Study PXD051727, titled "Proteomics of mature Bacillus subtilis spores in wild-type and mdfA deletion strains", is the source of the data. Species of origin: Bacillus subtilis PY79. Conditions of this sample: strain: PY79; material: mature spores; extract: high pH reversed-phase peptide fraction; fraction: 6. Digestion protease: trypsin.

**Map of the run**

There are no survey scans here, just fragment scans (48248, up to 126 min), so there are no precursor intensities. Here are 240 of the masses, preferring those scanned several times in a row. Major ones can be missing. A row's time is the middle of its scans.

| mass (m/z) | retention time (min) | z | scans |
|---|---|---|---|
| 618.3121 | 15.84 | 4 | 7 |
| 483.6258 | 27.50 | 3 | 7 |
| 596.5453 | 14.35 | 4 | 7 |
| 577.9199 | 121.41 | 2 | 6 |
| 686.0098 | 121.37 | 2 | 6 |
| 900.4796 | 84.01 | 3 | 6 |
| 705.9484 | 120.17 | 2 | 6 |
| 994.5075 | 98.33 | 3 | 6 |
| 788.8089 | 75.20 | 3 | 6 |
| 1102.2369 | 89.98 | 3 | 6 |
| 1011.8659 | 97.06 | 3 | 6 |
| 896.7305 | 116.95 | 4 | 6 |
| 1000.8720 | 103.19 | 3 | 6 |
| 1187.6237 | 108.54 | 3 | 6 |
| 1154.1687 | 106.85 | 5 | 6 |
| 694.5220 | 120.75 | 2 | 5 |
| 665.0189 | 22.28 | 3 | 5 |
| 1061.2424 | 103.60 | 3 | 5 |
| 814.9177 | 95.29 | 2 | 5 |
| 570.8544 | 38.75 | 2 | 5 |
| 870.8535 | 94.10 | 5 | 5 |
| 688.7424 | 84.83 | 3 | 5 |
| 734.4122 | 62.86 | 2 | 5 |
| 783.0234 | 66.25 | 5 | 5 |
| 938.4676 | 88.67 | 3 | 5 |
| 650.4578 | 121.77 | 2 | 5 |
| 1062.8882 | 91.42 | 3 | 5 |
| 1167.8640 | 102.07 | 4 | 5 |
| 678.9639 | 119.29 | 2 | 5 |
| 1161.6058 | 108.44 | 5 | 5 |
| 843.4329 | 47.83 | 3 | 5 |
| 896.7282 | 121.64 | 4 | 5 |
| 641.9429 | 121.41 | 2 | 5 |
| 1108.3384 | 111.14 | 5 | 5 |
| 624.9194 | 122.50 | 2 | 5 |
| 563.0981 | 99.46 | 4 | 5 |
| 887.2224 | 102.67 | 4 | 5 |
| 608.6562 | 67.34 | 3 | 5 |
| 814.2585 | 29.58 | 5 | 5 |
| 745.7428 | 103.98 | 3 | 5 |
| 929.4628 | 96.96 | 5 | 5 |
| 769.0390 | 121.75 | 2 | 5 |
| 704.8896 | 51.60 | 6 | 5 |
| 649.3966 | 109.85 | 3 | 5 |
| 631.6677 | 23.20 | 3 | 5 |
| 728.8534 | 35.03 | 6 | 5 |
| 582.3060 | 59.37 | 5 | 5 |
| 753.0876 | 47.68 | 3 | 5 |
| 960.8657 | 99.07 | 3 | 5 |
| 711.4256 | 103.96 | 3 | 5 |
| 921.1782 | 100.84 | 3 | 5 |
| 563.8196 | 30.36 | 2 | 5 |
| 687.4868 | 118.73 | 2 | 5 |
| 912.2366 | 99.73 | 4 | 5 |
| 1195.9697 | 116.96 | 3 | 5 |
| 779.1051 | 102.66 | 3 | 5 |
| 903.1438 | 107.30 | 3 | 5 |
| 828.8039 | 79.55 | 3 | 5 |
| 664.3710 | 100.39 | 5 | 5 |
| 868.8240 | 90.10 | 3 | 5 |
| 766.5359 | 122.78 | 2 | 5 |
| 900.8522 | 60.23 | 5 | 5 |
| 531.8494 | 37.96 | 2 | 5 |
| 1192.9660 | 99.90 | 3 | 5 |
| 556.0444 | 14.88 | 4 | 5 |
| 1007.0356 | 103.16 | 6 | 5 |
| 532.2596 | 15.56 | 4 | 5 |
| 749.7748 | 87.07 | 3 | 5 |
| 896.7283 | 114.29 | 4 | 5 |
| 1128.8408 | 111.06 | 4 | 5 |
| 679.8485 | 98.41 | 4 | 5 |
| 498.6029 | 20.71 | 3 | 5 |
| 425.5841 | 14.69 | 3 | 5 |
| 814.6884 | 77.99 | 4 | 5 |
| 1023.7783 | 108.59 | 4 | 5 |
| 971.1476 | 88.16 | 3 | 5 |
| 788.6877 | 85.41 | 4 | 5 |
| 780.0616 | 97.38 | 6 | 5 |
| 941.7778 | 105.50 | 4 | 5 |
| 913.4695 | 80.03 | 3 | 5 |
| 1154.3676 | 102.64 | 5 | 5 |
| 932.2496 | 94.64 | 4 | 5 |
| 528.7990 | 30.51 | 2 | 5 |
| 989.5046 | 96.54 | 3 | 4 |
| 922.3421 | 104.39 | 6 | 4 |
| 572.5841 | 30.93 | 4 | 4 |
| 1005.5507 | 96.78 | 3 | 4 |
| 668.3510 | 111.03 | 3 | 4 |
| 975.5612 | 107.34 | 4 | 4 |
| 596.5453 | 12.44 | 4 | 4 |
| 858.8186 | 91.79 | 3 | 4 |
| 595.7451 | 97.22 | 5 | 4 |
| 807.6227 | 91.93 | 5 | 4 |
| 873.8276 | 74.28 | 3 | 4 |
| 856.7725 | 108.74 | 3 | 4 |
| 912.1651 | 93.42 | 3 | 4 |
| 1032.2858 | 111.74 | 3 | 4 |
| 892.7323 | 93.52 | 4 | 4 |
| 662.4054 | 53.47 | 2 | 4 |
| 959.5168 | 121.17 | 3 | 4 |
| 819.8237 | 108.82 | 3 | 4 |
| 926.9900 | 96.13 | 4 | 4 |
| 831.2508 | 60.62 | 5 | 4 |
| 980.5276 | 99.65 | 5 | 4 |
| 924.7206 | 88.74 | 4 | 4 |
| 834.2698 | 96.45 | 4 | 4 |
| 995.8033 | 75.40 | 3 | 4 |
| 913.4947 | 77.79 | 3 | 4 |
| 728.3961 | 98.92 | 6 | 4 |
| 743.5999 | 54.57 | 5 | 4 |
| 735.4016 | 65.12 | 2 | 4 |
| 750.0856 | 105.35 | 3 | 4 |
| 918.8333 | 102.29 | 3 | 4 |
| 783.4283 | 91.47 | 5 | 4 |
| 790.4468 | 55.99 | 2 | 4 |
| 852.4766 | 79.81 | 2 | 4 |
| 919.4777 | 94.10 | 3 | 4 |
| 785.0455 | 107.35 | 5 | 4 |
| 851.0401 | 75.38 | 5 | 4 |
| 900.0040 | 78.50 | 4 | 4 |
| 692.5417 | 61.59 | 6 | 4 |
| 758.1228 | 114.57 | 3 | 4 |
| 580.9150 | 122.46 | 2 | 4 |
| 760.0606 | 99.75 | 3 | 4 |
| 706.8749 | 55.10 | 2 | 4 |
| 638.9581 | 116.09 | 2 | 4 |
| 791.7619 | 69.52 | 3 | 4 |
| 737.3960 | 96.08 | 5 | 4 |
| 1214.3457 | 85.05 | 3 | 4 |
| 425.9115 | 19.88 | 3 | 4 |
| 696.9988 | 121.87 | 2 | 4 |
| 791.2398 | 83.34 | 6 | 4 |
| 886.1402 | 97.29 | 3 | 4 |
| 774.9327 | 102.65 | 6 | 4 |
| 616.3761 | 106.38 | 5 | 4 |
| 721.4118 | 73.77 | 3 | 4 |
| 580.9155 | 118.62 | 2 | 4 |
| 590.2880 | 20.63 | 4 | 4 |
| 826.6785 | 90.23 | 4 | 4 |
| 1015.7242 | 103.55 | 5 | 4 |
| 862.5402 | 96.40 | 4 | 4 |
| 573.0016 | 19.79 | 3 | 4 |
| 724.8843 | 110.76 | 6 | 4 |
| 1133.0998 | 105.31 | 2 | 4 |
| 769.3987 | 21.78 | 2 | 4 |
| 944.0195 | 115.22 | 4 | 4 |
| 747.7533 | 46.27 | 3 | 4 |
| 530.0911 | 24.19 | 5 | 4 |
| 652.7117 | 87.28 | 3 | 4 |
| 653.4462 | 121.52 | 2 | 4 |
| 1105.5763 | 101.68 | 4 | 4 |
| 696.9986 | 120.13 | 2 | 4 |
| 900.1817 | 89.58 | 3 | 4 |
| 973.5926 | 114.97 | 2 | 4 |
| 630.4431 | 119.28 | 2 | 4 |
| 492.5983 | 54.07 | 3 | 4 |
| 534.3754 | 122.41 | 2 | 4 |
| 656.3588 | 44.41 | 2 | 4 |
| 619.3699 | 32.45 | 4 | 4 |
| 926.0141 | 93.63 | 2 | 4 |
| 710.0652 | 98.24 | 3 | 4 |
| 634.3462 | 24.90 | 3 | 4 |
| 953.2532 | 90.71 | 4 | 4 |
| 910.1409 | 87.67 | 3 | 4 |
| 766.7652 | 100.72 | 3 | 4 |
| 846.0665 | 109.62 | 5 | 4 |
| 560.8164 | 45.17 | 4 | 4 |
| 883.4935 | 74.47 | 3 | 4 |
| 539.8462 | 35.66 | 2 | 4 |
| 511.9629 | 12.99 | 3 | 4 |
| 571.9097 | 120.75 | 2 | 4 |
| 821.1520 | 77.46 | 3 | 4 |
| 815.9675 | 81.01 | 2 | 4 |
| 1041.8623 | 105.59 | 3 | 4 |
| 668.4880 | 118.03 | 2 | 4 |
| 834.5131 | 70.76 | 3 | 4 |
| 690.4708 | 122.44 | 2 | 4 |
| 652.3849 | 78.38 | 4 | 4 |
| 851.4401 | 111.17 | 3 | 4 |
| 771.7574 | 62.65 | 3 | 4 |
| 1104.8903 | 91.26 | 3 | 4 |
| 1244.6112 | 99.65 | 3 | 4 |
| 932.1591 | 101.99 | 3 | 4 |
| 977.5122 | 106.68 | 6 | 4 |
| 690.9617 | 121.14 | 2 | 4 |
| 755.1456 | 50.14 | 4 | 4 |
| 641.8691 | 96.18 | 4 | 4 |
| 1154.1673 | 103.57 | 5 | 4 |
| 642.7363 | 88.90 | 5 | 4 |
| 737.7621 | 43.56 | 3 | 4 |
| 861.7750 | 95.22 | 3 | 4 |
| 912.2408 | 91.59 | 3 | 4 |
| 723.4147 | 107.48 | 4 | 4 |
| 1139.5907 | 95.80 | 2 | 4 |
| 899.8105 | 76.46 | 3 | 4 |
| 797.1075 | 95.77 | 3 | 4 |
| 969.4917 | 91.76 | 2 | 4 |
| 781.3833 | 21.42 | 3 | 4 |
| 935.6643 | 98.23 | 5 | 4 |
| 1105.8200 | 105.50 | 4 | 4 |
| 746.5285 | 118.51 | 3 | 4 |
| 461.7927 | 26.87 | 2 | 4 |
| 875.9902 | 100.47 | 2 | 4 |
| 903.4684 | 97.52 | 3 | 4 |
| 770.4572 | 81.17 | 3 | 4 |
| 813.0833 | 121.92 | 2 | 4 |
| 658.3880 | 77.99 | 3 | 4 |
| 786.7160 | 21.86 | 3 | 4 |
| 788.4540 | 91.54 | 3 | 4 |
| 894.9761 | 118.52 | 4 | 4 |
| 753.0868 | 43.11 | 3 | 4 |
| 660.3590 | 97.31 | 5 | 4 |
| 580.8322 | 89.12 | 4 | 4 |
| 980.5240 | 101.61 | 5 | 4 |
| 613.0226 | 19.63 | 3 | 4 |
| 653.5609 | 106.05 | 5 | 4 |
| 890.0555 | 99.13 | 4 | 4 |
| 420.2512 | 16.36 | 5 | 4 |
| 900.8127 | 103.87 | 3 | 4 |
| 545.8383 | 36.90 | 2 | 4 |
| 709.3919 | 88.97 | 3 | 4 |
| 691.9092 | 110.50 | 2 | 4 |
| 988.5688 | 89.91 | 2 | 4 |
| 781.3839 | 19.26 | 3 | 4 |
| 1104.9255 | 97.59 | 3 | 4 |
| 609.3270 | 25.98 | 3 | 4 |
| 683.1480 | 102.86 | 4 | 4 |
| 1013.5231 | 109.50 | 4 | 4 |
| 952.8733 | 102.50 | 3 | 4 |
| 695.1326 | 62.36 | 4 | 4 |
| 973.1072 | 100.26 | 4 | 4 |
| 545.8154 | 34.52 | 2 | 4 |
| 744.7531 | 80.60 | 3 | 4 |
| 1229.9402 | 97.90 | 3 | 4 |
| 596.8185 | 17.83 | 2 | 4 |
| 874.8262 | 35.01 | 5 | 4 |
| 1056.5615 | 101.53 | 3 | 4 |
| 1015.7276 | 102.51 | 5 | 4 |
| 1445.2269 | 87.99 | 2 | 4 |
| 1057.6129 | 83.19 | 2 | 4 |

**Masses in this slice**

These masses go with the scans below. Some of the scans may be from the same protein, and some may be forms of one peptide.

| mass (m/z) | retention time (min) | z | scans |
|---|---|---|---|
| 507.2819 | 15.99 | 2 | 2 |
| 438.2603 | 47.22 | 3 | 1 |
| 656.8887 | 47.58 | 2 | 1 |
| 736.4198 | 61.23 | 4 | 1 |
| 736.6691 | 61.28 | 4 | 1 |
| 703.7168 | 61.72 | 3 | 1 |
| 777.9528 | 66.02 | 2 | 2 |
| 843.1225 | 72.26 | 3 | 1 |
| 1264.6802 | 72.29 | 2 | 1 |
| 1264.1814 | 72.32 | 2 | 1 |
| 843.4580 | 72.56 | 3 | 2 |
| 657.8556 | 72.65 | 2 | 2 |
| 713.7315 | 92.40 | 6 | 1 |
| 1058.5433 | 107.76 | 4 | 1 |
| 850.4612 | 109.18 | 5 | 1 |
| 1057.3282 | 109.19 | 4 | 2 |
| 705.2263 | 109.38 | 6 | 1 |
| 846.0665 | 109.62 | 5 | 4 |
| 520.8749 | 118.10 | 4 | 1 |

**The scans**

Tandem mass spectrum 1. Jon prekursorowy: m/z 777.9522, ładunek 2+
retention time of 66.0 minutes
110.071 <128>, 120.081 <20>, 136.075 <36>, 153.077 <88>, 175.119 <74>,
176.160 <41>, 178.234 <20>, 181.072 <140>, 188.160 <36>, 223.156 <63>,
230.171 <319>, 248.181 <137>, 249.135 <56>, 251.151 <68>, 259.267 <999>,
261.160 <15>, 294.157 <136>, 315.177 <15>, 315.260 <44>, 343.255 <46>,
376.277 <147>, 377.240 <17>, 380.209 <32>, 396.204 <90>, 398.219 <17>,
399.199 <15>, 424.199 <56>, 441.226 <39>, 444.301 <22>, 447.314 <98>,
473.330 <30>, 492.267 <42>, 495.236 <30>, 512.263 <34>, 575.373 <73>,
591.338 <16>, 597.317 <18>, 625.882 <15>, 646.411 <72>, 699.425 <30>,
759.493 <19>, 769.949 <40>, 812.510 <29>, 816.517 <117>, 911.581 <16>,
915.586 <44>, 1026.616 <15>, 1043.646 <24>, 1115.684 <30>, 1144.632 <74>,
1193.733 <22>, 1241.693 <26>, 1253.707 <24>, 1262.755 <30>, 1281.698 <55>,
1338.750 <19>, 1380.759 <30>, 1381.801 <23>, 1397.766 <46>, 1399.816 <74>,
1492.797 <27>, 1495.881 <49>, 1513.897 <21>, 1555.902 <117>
Leading candidate: unassigned

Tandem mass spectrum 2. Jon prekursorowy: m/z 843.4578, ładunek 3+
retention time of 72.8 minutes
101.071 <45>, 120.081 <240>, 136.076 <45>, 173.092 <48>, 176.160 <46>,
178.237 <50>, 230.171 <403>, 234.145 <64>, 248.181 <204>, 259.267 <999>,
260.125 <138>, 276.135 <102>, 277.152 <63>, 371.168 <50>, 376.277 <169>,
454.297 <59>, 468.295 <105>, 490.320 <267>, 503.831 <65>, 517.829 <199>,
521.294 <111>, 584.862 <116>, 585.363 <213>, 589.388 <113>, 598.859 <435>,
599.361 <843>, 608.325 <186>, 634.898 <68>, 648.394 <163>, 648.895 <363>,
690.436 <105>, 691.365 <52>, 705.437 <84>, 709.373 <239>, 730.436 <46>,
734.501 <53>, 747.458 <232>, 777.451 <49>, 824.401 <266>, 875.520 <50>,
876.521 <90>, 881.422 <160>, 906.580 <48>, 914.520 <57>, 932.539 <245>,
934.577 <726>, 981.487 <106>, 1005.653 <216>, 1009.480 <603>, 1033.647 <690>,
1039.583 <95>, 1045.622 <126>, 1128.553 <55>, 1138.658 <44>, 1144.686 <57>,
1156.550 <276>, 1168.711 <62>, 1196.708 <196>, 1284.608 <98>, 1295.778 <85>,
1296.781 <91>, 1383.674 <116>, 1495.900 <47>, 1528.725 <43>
Leading candidate: (+229.16)-GSFSTN(+0.98)GQFQVVIGQGTVNK(+229.16) isolated at M+1 (90%)
Protein: PTS system trehalose-specific EIIBC component (treP, P39794)
Peak annotations:
101.071 → Imm-Q
120.081 → Imm-F
230.171 → intact tag
376.277 → y1
490.320 → y2
521.294 → b3
589.388 → y3
608.325 → b4
690.436 → y4
691.365 → b5-H2O
709.373 → b5
730.436 → y5-NH3
747.458 → y5
824.401 → b6
875.520 → y6
876.521 → y6 13C
881.422 → b7
914.520 → y7-H2O
932.539 → y7
981.487 → a8
1009.480 → b8
1045.622 → y8
1128.553 → a9
1144.686 → y9
1156.550 → b9
1284.608 → b10
1383.674 → b11

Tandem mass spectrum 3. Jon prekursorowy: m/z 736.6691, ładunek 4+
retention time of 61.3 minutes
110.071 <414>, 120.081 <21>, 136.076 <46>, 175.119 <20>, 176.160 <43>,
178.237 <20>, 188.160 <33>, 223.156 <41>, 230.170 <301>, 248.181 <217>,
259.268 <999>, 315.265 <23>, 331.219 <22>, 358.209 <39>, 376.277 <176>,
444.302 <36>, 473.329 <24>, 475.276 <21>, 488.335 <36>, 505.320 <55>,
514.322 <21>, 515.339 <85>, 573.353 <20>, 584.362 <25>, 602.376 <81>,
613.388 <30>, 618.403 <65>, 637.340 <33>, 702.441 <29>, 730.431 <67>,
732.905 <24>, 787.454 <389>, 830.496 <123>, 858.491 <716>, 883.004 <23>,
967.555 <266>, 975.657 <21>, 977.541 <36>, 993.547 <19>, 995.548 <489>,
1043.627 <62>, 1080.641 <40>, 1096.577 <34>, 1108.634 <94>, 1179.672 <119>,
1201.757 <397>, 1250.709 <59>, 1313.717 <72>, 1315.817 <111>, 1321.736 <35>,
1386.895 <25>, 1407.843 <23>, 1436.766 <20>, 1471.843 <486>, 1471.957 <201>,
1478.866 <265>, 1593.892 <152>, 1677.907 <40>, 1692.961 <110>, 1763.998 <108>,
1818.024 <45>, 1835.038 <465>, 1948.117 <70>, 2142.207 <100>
Leading candidate: (+229.16)-TLASQGAHIAAVDYNPEK(+229.16)LEK(+229.16) isolated at M+1 (99%)
Protein: 2,3-dihydro-2,3-dihydroxybenzoate dehydrogenase (dhbA, P39071)
Peak annotations:
110.071 → Imm-H
136.076 → Imm-Y
230.170 → intact tag
331.219 → b1
376.277 → y1
444.302 → b2
488.335 → y4²⁺
505.320 → y2
515.339 → b3
584.362 → b4-H2O
602.376 → b4
618.403 → y3
702.441 → a5
730.431 → b5
732.905 → b13²⁺
787.454 → b6
830.496 → a7
858.491 → b7
967.555 → a8
975.657 → y4
977.541 → b8-H2O
995.548 → b8
1080.641 → a9
1108.634 → b9
1179.672 → b10
1201.757 → y6
1250.709 → b11
1471.843 → prec²⁺
1478.866 → y8
1593.892 → y9
1692.961 → y10
1763.998 → y11
1818.024 → y12-NH3
1835.038 → y12
1948.117 → y13

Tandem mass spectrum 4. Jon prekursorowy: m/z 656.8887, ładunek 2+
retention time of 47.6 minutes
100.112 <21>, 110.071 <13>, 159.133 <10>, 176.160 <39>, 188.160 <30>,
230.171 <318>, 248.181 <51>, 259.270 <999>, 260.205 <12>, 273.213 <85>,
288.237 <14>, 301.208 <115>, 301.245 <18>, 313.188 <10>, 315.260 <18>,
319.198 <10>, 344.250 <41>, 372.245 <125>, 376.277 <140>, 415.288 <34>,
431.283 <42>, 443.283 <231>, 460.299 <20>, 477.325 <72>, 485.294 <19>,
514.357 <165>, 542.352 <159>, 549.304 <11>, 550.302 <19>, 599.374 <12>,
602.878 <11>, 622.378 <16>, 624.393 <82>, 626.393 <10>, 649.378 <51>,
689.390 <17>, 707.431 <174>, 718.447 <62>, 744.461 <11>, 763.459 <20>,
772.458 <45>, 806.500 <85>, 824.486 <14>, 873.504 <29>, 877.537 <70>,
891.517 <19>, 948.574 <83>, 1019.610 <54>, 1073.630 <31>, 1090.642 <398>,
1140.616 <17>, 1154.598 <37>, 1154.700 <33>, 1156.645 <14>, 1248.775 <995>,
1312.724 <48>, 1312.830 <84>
Leading candidate: (+229.16)-AAAVM(+15.99)FTK(+229.16) (99%)
Protein: 2,3-dihydro-2,3-dihydroxybenzoate dehydrogenase (dhbA, P39071)
Peak annotations:
230.171 → intact tag
273.213 → a1
301.208 → b1
344.250 → a2
372.245 → b2
376.277 → y1
415.288 → a3
443.283 → b3
460.299 → y2-NH3
477.325 → y2
514.357 → a4
542.352 → b4
624.393 → y3
689.390 → b5
707.431 → y4-CH4SO
772.458 → b6-CH4SO
806.500 → y5-CH4SO
873.504 → b7-CH4SO
877.537 → y6-CH4SO
948.574 → y7-CH4SO

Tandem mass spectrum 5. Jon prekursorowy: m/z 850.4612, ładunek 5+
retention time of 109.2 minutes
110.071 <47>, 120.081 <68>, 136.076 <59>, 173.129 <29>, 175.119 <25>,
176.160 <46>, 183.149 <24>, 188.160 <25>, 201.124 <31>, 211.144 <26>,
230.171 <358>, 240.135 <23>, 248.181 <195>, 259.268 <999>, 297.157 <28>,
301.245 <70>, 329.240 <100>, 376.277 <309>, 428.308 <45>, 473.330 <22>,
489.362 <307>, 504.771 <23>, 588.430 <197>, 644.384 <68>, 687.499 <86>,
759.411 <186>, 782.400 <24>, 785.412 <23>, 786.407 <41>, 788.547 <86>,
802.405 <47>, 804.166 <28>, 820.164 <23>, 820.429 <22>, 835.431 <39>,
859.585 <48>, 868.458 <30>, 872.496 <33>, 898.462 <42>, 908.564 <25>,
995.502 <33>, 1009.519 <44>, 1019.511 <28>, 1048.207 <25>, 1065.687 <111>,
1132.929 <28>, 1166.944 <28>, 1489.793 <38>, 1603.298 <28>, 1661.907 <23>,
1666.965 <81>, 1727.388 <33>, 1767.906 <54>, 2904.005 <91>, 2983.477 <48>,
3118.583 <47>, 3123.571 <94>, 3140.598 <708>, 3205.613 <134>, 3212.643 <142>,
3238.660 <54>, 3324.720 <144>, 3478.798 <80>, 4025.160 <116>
Leading candidate: (+229.16)-VVTDDIGASYYRPEM(+15.99)PNAK(+229.16)PEFIDALATVVLK(+229.16) with a sodium ion in place of a proton (+21.982 Da) (unlocalised) (40%)
Protein: Coproporphyrin III ferrochelatase (cpfC, P32396), if the peptide is right
Peak annotations:
120.081 → Imm-F
136.076 → Imm-Y
230.171 → intact tag
301.245 → a1
329.240 → b1
376.277 → y1
428.308 → b2
489.362 → y2
588.430 → y3
644.384 → b4
687.499 → y4
759.411 → b5
785.412 → b12²⁺
788.547 → y5
859.585 → y6
872.496 → b6
898.462 → b14²⁺
1603.298 → b24²⁺
1666.965 → y13
3205.613 → b24
3212.643 → b25-CH4SO

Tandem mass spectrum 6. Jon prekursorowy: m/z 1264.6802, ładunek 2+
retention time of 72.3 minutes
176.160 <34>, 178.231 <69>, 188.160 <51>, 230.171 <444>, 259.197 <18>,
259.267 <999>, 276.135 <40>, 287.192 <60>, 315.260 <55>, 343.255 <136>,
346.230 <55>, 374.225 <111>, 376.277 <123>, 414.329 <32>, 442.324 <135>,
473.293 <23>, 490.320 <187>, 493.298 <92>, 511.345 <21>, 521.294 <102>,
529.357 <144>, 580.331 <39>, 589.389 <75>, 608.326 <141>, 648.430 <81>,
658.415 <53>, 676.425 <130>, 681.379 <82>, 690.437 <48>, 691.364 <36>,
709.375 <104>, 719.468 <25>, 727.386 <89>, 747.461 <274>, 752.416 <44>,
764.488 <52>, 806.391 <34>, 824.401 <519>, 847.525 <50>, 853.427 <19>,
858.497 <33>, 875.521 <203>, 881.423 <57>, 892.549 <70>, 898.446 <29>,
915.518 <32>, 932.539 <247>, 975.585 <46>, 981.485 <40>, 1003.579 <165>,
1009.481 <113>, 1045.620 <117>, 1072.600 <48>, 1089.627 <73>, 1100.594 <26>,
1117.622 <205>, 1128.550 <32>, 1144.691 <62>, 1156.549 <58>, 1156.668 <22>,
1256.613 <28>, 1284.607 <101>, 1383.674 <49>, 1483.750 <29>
Leading candidate: (+229.16)-GSFSTN(+0.98)GQFQVVIGQGTVNK(+229.16) isolated at M+1 (90%)
Protein: PTS system trehalose-specific EIIBC component (treP, P39794)
Peak annotations:
230.171 → intact tag
259.197 → a1
276.135 → int QF
287.192 → b1
346.230 → a2
374.225 → b2
376.277 → y1
473.293 → y2-NH3
490.320 → y2
493.298 → a3
521.294 → b3
580.331 → a4
589.389 → y3
608.326 → b4
681.379 → a5
690.437 → y4
691.364 → b5-H2O
709.375 → b5
747.461 → y5
806.391 → b6-H2O
824.401 → b6
853.427 → a7
858.497 → y6-NH3
875.521 → y6
881.423 → b7
915.518 → y7-NH3
932.539 → y7
981.485 → a8
1009.481 → b8
1045.620 → y8
1128.550 → a9
1144.691 → y9
1156.549 → b9
1256.613 → a10
1284.607 → b10
1383.674 → b11

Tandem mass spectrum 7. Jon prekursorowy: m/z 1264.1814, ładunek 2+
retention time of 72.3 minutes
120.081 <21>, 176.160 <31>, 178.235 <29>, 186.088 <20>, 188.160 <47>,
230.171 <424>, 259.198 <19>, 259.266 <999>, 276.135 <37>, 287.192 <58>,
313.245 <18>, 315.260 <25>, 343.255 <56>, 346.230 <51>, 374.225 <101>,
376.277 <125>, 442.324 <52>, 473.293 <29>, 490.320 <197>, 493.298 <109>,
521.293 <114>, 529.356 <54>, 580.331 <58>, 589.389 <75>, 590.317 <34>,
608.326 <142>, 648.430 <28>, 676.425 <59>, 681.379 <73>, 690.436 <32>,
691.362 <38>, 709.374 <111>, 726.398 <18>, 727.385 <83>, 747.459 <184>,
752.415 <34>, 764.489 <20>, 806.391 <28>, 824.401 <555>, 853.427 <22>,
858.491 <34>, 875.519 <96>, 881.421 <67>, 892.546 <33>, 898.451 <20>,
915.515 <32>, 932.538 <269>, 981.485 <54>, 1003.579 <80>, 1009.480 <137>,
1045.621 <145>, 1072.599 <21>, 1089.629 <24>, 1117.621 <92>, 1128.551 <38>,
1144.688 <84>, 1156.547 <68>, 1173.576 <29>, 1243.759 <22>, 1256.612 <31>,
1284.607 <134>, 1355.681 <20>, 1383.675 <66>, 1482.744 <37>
Leading candidate: (+229.16)-GSFSTN(+0.98)GQFQVVIGQGTVNK(+229.16) (99%)
Protein: PTS system trehalose-specific EIIBC component (treP, P39794)
Peak annotations:
120.081 → Imm-F
186.088 → int GQ
230.171 → intact tag
259.198 → a1
276.135 → int QF
287.192 → b1
346.230 → a2
374.225 → b2
376.277 → y1
473.293 → y2-NH3
490.320 → y2
493.298 → a3
521.293 → b3
580.331 → a4
589.389 → y3
590.317 → b4-H2O
608.326 → b4
681.379 → a5
690.436 → y4
691.362 → b5-H2O
709.374 → b5
747.459 → y5
806.391 → b6-H2O
824.401 → b6
853.427 → a7
858.491 → y6-NH3
875.519 → y6
881.421 → b7
915.515 → y7-NH3
932.538 → y7
981.485 → a8
1009.480 → b8
1045.621 → y8
1128.551 → a9
1144.688 → y9
1156.547 → b9
1243.759 → y10
1256.612 → a10
1284.607 → b10
1355.681 → a11
1383.675 → b11
1482.744 → b12

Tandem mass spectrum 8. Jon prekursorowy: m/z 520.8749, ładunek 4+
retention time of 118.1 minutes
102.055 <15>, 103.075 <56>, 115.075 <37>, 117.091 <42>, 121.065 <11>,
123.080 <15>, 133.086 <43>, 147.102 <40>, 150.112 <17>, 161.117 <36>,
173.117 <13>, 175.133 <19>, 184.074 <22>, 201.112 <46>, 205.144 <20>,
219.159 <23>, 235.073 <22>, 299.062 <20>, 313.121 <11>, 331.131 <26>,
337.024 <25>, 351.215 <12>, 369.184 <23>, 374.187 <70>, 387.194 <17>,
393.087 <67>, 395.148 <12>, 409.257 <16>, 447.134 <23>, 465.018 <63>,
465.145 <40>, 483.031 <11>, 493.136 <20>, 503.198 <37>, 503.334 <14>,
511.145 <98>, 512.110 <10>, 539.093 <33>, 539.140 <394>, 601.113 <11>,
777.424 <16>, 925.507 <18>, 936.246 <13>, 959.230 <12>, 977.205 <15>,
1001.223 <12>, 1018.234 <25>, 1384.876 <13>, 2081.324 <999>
Leading candidate: no peptide assigned

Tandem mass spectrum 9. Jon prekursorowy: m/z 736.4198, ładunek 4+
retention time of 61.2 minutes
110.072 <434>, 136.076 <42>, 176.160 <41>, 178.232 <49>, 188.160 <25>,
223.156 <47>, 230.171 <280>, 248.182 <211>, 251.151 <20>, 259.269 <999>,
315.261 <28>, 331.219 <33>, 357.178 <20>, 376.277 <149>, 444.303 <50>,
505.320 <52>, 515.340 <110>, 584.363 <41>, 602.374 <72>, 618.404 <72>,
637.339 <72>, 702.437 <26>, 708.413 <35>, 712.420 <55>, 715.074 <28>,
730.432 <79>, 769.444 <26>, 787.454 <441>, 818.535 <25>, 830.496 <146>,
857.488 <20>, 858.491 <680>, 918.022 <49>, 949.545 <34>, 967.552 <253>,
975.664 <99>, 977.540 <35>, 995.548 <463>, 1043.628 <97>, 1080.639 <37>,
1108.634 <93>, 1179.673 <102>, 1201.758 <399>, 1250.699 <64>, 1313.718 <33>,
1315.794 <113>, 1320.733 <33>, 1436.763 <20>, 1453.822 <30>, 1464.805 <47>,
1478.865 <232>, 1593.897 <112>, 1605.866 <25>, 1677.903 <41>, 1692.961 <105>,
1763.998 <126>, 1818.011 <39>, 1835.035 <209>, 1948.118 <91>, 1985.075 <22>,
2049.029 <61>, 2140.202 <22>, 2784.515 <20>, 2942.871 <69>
Leading candidate: (+229.16)-TLASQGAHIAAVDYNPEK(+229.16)LEK(+229.16) (99%)
Protein: 2,3-dihydro-2,3-dihydroxybenzoate dehydrogenase (dhbA, P39071)
Peak annotations:
110.072 → Imm-H
136.076 → Imm-Y
223.156 → int HI-CO
230.171 → intact tag
251.151 → int HI
331.219 → b1
357.178 → int AAVD
376.277 → y1
444.303 → b2
505.320 → y2
515.340 → b3
584.363 → b4-H2O
602.374 → b4
618.404 → y3
702.437 → a5
712.420 → b5-H2O
730.432 → b5
769.444 → b6-H2O
787.454 → b6
830.496 → a7
858.491 → b7
918.022 → y12²⁺
967.552 → a8
975.664 → y4
977.540 → b8-H2O
995.548 → b8
1080.639 → a9
1108.634 → b9
1179.673 → b10
1201.758 → y6
1250.699 → b11
1315.794 → y7
1464.805 → b13
1478.865 → y8
1593.897 → y9
1692.961 → y10
1763.998 → y11
1818.011 → y12-NH3
1835.035 → y12
1948.118 → y13

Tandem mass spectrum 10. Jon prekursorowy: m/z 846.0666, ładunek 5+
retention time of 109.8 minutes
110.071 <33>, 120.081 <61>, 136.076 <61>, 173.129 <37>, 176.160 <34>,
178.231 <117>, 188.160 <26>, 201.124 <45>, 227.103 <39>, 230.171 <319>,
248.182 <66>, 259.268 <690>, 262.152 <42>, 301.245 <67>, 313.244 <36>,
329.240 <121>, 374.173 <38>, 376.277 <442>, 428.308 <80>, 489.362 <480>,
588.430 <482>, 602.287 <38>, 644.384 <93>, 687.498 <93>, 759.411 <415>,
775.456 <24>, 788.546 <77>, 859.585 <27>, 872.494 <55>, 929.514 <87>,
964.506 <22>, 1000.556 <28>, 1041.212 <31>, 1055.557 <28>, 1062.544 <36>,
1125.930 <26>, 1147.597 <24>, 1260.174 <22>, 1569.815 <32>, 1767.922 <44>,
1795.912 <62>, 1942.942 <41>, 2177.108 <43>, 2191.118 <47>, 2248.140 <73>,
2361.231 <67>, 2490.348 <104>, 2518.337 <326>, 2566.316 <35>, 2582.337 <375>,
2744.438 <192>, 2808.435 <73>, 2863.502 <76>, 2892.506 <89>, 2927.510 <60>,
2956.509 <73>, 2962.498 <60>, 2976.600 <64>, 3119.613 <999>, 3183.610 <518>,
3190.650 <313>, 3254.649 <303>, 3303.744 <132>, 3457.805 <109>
Leading candidate: (+229.16)-VVTDDIGASYYRPEM(+15.99)PNAK(+229.16)PEFIDALATVVLK(+229.16) (99%)
Protein: Coproporphyrin III ferrochelatase (cpfC, P32396)
Peak annotations:
120.081 → Imm-F
136.076 → Imm-Y
173.129 → int VT-CO
201.124 → int VT
227.103 → int PE
230.171 → intact tag
301.245 → a1
329.240 → b1
374.173 → int PEF
376.277 → y1
428.308 → b2
489.362 → y2
588.430 → y3
602.287 → int PEFID
644.384 → b4
687.498 → y4
759.411 → b5
788.546 → y5
859.585 → y6
872.494 → b6
929.514 → b7
1000.556 → b8
1569.815 → b12
1767.922 → a14
1795.912 → b14
1942.942 → b15
2518.337 → b19-CH4SO
2582.337 → b19
2744.438 → b21-CH4SO
2808.435 → b21
3119.613 → b24-CH4SO
3183.610 → b24
3190.650 → b25-CH4SO
3254.649 → b25
3303.744 → b26-CH4SO

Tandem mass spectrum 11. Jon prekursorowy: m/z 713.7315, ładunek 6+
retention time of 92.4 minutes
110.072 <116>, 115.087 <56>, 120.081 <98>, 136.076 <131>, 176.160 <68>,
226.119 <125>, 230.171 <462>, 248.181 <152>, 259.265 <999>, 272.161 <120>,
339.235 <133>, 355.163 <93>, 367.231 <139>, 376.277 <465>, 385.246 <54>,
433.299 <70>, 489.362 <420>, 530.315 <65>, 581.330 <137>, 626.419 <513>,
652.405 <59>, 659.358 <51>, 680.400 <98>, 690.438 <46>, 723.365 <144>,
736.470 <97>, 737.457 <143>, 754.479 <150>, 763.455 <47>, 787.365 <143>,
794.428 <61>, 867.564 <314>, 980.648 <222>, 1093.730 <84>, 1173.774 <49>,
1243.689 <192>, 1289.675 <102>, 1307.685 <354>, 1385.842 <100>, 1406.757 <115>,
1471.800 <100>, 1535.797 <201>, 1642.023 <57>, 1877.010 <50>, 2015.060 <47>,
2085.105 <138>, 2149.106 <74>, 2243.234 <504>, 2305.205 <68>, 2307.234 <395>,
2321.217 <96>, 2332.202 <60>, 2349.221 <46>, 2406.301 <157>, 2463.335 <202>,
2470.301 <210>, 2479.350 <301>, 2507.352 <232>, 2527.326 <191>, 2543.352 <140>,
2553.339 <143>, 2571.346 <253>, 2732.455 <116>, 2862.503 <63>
Leading candidate: no confident match

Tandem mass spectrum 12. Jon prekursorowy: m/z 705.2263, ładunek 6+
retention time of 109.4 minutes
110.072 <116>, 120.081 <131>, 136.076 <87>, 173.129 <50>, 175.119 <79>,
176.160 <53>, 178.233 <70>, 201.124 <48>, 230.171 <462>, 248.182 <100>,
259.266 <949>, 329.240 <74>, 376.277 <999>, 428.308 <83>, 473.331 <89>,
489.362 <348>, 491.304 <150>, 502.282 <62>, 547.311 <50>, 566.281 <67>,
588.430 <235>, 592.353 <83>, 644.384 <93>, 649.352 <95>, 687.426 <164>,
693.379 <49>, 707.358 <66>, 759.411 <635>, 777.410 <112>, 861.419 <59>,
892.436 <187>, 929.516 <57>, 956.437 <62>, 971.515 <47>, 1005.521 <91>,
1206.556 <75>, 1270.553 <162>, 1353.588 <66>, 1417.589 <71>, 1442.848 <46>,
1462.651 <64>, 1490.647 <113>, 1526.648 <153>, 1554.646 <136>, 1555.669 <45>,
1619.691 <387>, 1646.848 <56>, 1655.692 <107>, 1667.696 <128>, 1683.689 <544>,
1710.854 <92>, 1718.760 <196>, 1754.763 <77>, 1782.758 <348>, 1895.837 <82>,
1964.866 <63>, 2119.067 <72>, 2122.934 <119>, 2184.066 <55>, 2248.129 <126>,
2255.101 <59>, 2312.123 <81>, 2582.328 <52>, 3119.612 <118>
The same neutral mass as scan 10, at another charge and at about the same time. Recurring here: that scan's b2, b4, b5, b7, b19, y1, y2 and y3.
Leading candidate: (+229.16)-VVTDDIGASYYRPEM(+15.99)PNAK(+229.16)PEFIDALATVVLK(+229.16) (90%)
Protein: Coproporphyrin III ferrochelatase (cpfC, P32396)
Peak annotations:
120.081 → Imm-F
136.076 → Imm-Y
230.171 → intact tag
329.240 → b1
376.277 → y1
428.308 → b2
489.362 → y2
588.430 → y3
644.384 → b4
759.411 → b5
929.516 → b7
2582.328 → b19
3119.612 → b24-CH4SO

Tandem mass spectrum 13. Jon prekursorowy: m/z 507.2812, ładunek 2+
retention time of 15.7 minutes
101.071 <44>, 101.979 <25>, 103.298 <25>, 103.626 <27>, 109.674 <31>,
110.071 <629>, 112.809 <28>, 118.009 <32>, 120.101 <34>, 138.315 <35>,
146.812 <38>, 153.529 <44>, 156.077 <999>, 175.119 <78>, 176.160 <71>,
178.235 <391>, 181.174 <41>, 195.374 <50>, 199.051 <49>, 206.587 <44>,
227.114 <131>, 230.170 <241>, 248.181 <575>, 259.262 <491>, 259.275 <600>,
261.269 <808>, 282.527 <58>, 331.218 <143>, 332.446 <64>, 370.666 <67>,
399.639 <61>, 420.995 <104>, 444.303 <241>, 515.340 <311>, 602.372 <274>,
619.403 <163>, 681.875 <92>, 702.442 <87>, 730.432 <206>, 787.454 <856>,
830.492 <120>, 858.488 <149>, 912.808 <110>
Relative to scan 9, this peptide measures about 1929.10 Da lighter. Shared peaks include that scan's b1, b2, b3, b4, b5, b6 and b7.
Leading candidate: (+229.16)-TLASQGAH (99%)
Protein: 2,3-dihydro-2,3-dihydroxybenzoate dehydrogenase (dhbA, P39071)
Peak annotations:
101.071 → Imm-Q
110.071 → Imm-H
156.077 → y1
227.114 → y2
230.170 → intact tag
331.218 → b1
444.303 → b2
515.340 → b3
602.372 → b4
702.442 → a5
730.432 → b5
787.454 → b6
830.492 → a7
858.488 → b7

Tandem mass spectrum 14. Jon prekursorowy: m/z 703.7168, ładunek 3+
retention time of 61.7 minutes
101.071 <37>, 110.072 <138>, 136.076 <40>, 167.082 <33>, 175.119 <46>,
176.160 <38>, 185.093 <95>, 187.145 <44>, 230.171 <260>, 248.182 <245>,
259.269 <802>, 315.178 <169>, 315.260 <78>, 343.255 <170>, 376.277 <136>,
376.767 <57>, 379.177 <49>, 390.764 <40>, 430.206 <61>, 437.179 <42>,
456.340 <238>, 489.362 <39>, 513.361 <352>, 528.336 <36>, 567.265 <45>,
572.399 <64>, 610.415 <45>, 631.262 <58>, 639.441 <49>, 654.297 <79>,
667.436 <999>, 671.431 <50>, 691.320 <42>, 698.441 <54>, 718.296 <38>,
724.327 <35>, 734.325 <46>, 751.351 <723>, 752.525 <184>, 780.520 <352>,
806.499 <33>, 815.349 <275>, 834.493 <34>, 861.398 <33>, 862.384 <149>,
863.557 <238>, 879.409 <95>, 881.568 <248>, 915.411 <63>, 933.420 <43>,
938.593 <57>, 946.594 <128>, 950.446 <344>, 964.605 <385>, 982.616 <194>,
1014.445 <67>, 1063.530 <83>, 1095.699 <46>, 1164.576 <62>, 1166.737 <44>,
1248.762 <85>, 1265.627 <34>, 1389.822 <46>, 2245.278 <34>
Leading candidate: (+229.16)-LIGPGITTIAQPSHDM(+15.99)GR (99%)
Protein: HTH-type transcriptional regulator KdgR (kdgR, P50844)
Peak annotations:
101.071 → Imm-Q
110.072 → Imm-H
167.082 → int PS-H2O
175.119 → y1
185.093 → int PS
230.171 → intact tag
315.178 → y3-CH4SO
315.260 → a1
343.255 → b1
379.177 → y3
430.206 → y4-CH4SO
437.179 → int PSHD
456.340 → b2
513.361 → b3
567.265 → y5-CH4SO
610.415 → b4
631.262 → y5
639.441 → a5
654.297 → y6-CH4SO
667.436 → b5
718.296 → y6
751.351 → y7-CH4SO
752.525 → a6
780.520 → b6
815.349 → y7
863.557 → b7-H2O
879.409 → y8-CH4SO
881.568 → b7
950.446 → y9-CH4SO
964.605 → b8-H2O
982.616 → b8
1014.445 → y9
1063.530 → y10-CH4SO
1095.699 → b9
1164.576 → y11-CH4SO
1166.737 → b10
1265.627 → y12-CH4SO

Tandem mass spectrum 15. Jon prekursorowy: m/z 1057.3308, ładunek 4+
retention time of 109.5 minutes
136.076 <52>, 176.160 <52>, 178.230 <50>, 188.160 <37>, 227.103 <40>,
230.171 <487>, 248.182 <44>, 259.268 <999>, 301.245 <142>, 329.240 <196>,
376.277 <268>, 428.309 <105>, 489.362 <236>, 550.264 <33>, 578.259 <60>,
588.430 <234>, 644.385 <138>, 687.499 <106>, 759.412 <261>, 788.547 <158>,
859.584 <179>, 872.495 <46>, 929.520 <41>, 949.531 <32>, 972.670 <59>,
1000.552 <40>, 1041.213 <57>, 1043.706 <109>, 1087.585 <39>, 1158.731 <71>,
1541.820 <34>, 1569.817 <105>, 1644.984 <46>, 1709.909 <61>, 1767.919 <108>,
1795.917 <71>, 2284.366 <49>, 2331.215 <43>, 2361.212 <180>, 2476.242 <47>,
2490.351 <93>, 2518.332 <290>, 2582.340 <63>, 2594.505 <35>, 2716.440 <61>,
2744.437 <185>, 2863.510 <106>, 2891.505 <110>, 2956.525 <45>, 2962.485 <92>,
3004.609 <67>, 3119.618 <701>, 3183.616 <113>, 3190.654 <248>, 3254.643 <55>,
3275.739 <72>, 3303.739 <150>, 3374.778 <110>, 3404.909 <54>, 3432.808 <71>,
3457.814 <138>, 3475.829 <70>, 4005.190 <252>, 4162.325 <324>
The same neutral mass as scan 10, at another charge and at about the same time. Recurring here: that scan's b24, b25, y1, y2, y3, y4, y5 and y6.
Leading candidate: (+229.16)-VVTDDIGASYYRPEM(+15.99)PNAK(+229.16)PEFIDALATVVLK(+229.16) (99%)
Protein: Coproporphyrin III ferrochelatase (cpfC, P32396)
Peak annotations:
136.076 → Imm-Y
230.171 → intact tag
301.245 → a1
329.240 → b1
376.277 → y1
428.309 → b2
489.362 → y2
588.430 → y3
644.385 → b4
687.499 → y4
759.412 → b5
788.547 → y5
859.584 → y6
872.495 → b6
929.520 → b7
972.670 → y7
1000.552 → b8
1043.706 → y8
1087.585 → b9
1158.731 → y9
1541.820 → a12
1569.817 → b12
1644.984 → y13
1767.919 → a14
1795.917 → b14
2284.366 → y17
2518.332 → b19-CH4SO
2582.340 → b19
2744.437 → b21-CH4SO
2891.505 → b22-CH4SO
3004.609 → b23-CH4SO
3119.618 → b24-CH4SO
3183.616 → b24
3190.654 → b25-CH4SO
3254.643 → b25
3303.739 → b26-CH4SO
3374.778 → b27-CH4SO
3475.829 → b28-CH4SO

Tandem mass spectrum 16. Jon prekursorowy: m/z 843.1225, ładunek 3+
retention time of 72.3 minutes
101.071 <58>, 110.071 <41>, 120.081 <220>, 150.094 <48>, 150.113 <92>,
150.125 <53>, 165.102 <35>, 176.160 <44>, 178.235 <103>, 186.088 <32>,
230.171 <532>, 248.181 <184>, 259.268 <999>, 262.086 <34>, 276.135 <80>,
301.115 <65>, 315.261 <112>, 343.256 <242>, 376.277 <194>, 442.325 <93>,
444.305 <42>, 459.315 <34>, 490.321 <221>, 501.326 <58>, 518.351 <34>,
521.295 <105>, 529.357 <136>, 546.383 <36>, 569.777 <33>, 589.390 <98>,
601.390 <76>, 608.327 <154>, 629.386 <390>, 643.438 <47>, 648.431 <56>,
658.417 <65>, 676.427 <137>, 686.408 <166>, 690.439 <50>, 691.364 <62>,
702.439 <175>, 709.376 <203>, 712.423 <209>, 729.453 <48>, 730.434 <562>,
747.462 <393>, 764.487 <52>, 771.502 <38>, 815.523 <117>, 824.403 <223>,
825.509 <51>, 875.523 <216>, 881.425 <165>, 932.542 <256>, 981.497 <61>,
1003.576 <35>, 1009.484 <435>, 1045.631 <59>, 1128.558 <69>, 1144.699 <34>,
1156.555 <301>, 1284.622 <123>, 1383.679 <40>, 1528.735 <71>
The same neutral mass as scan 7, at another charge and at about the same time. The peaks in common include scan 7's y2, y3, y4, y5, y6, y7, y8 and y9.
Leading candidate: (+229.16)-GSFSTN(+0.98)GQFQVVIGQGTVNK(+229.16) (99%)
Protein: PTS system trehalose-specific EIIBC component (treP, P39794)
Peak annotations:
101.071 → Imm-Q
120.081 → Imm-F
186.088 → int GQ
230.171 → intact tag
276.135 → int QF
301.115 → int N(+0.98)GQ
376.277 → y1
490.321 → y2
521.295 → b3
589.390 → y3
608.327 → b4
690.439 → y4
691.364 → b5-H2O
709.376 → b5
729.453 → y5-H2O
730.434 → y5-NH3
747.462 → y5
824.403 → b6
875.523 → y6
881.425 → b7
932.542 → y7
1009.484 → b8
1045.631 → y8
1128.558 → a9
1144.699 → y9
1156.555 → b9
1284.622 → b10
1383.679 → b11

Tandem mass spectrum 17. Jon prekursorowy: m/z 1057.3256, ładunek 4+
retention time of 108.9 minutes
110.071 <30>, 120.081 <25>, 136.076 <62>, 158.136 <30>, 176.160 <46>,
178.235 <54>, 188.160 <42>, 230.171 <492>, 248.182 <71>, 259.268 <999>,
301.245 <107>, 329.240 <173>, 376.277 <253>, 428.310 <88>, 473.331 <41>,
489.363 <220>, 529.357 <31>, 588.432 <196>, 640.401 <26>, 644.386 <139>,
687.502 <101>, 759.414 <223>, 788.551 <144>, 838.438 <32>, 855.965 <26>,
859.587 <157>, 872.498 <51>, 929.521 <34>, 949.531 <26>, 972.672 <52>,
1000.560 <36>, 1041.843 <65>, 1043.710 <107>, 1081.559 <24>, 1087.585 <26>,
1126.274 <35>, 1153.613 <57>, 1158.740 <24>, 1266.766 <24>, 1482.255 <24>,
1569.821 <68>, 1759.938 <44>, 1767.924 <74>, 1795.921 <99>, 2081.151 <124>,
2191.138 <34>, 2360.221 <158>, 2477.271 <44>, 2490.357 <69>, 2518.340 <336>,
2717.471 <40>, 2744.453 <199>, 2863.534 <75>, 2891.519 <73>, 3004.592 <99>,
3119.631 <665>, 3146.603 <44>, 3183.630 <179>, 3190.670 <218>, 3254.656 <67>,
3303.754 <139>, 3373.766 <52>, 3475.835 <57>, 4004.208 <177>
The same precursor as scan 15. Recurring here: scan 15's y2, y3, y4, y5, y6, y7, y8 and y9.
Leading candidate: (+229.16)-VVTDDIGASYYRPEM(+15.99)PNAK(+229.16)PEFIDALATVVLK(+229.16) (90%)
Protein: Coproporphyrin III ferrochelatase (cpfC, P32396)
Peak annotations:
120.081 → Imm-F
136.076 → Imm-Y
230.171 → intact tag
301.245 → a1
329.240 → b1
376.277 → y1
428.310 → b2
489.363 → y2
529.357 → b3
588.432 → y3
640.401 → int PNAK(+229.16)
644.386 → b4
687.502 → y4
759.414 → b5
788.551 → y5
859.587 → y6
872.498 → b6
929.521 → b7
972.672 → y7
1000.560 → b8
1043.710 → y8
1087.585 → b9
1158.740 → y9
1569.821 → b12
1767.924 → a14
1795.921 → b14
2518.340 → b19-CH4SO
2744.453 → b21-CH4SO
2891.519 → b22-CH4SO
3004.592 → b23-CH4SO
3119.631 → b24-CH4SO
3183.630 → b24
3190.670 → b25-CH4SO
3254.656 → b25
3303.754 → b26-CH4SO
3475.835 → b28-CH4SO

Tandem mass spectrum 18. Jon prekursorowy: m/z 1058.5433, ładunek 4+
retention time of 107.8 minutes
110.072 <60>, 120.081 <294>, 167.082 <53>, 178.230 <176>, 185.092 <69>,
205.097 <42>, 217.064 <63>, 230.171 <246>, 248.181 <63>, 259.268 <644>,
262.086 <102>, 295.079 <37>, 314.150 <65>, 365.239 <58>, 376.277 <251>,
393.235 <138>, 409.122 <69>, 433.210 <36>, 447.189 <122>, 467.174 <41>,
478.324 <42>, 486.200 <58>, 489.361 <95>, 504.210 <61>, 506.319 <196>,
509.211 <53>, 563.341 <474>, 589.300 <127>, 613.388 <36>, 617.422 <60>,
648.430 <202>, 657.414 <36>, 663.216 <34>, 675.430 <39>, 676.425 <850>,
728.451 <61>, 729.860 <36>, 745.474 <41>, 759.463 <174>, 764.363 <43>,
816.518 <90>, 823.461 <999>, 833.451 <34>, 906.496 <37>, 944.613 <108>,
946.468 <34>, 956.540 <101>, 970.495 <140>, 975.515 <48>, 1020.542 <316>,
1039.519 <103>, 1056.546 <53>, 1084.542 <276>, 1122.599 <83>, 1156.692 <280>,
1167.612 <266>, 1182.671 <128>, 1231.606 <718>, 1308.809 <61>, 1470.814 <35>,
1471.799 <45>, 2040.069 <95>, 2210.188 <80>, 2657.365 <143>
Leading candidate: none found

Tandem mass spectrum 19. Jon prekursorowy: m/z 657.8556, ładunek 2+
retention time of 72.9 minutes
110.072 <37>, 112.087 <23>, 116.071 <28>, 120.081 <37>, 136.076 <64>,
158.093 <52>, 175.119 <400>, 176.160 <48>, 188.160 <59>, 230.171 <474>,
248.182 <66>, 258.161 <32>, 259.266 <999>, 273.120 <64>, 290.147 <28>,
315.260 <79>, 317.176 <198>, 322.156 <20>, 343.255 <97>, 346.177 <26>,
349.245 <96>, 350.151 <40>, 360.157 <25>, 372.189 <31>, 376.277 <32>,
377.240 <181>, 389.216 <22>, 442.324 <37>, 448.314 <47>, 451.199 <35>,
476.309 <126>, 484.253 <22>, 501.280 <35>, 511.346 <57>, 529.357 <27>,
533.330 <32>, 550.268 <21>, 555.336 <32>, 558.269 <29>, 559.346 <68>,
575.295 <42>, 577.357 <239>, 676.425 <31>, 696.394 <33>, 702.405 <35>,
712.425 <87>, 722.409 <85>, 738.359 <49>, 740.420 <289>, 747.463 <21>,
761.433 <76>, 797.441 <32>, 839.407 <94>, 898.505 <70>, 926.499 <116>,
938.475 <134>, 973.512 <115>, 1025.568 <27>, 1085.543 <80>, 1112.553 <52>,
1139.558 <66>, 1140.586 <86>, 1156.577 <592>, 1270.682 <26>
Leading candidate: (+229.16)-FVTYWVDR (99%)
Protein: Coproporphyrin III ferrochelatase (cpfC, P32396)
Peak annotations:
112.087 → Imm-R-NH3
120.081 → Imm-F
136.076 → Imm-Y
158.093 → y1-NH3
175.119 → y1
230.171 → intact tag
273.120 → y2-NH3
290.147 → y2
349.245 → a1
372.189 → y3-NH3
377.240 → b1
389.216 → y3
448.314 → a2
451.199 → int TYW
476.309 → b2
550.268 → int VTYW
558.269 → y4-NH3
559.346 → b3-H2O
575.295 → y4
577.357 → b3
712.425 → a4
722.409 → b4-H2O
738.359 → y5
740.420 → b4
839.407 → y6
898.505 → a5
926.499 → b5
938.475 → y7
1025.568 → b6
1140.586 → b7

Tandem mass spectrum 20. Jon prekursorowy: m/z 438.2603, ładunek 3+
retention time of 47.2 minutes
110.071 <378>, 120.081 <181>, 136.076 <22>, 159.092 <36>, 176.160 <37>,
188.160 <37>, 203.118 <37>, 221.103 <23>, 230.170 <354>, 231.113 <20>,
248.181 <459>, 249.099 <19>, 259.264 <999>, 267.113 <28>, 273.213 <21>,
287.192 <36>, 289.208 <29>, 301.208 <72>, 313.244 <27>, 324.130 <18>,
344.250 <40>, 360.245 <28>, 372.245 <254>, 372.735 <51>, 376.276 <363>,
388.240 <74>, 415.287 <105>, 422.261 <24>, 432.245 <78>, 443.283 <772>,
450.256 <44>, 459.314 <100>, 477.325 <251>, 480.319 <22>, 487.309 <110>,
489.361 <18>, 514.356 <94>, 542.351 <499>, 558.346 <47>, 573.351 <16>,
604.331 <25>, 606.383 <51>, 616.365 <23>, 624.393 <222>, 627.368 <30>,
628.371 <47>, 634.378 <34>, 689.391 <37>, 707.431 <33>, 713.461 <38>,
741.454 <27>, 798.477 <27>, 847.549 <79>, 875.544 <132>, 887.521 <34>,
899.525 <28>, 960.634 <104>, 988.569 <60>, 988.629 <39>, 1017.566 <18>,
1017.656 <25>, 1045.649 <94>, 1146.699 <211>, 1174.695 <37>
The same neutral mass as scan 4, in a different charge state and at about the same time. Recurring here: scan 4's b1, b2, b3, b4, b5, y1, y2 and y3.
Leading candidate: (+229.16)-AAAVM(+15.99)FTK(+229.16) (99%)
Protein: 2,3-dihydro-2,3-dihydroxybenzoate dehydrogenase (dhbA, P39071)
Peak annotations:
120.081 → Imm-F
230.170 → intact tag
273.213 → a1
301.208 → b1
344.250 → a2
372.245 → b2
376.276 → y1
415.287 → a3
443.283 → b3
459.314 → y2-H2O
477.325 → y2
514.356 → a4
542.351 → b4
606.383 → y3-H2O
624.393 → y3
689.391 → b5
707.431 → y4-CH4SO

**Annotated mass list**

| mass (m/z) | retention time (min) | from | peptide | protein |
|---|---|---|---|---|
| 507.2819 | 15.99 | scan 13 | (+229.16)-TLASQGAH | dhbA |
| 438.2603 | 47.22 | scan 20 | (+229.16)-AAAVM(+15.99)FTK(+229.16) | dhbA |
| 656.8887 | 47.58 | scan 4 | (+229.16)-AAAVM(+15.99)FTK(+229.16) | dhbA |
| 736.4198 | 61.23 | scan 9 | (+229.16)-TLASQGAHIAAVDYNPEK(+229.16)LEK(+229.16) | dhbA |
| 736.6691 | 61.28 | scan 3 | (+229.16)-TLASQGAHIAAVDYNPEK(+229.16)LEK(+229.16) isolated at M+1 | dhbA |
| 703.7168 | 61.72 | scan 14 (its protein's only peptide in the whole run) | (+229.16)-LIGPGITTIAQPSHDM(+15.99)GR | kdgR (rests on one peptide) |
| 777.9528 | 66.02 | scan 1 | not assigned | - |
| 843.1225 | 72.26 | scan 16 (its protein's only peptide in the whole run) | (+229.16)-GSFSTN(+0.98)GQFQVVIGQGTVNK(+229.16) | treP (rests on one peptide) |
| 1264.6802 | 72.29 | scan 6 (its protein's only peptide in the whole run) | (+229.16)-GSFSTN(+0.98)GQFQVVIGQGTVNK(+229.16) isolated at M+1 | treP (rests on one peptide) |
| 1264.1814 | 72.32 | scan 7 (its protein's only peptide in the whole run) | (+229.16)-GSFSTN(+0.98)GQFQVVIGQGTVNK(+229.16) | treP (rests on one peptide) |
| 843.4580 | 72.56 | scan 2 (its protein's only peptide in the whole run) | (+229.16)-GSFSTN(+0.98)GQFQVVIGQGTVNK(+229.16) isolated at M+1 | treP (rests on one peptide) |
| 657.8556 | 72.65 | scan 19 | (+229.16)-FVTYWVDR | cpfC |
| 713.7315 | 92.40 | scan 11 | not assigned | - |
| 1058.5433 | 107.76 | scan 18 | not assigned | - |
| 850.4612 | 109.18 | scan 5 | (+229.16)-VVTDDIGASYYRPEM(+15.99)PNAK(+229.16)PEFIDALATVVLK(+229.16), carrying a sodium ion in place of a proton (+21.982 Da) at an undetermined site (only a guess) | cpfC, if the peptide is right |
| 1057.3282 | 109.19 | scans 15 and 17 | (+229.16)-VVTDDIGASYYRPEM(+15.99)PNAK(+229.16)PEFIDALATVVLK(+229.16) | cpfC |
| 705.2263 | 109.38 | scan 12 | (+229.16)-VVTDDIGASYYRPEM(+15.99)PNAK(+229.16)PEFIDALATVVLK(+229.16) | cpfC |
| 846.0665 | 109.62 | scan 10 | (+229.16)-VVTDDIGASYYRPEM(+15.99)PNAK(+229.16)PEFIDALATVVLK(+229.16) | cpfC |
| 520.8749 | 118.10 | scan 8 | not assigned | - |

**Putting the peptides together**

- Scans 3, 4, 9, 13 and 20: 3 peptides of 2,3-dihydro-2,3-dihydroxybenzoate dehydrogenase (dhbA, P39071). These scans cover residues 27-47 and 162-169 of its 261 residues.
- Scans 10, 12, 15, 17 and 19: 2 peptides of Coproporphyrin III ferrochelatase (cpfC, P32396). These scans cover residues 153-160 and 275-306 of its 310 residues. Scan 5 may belong here too.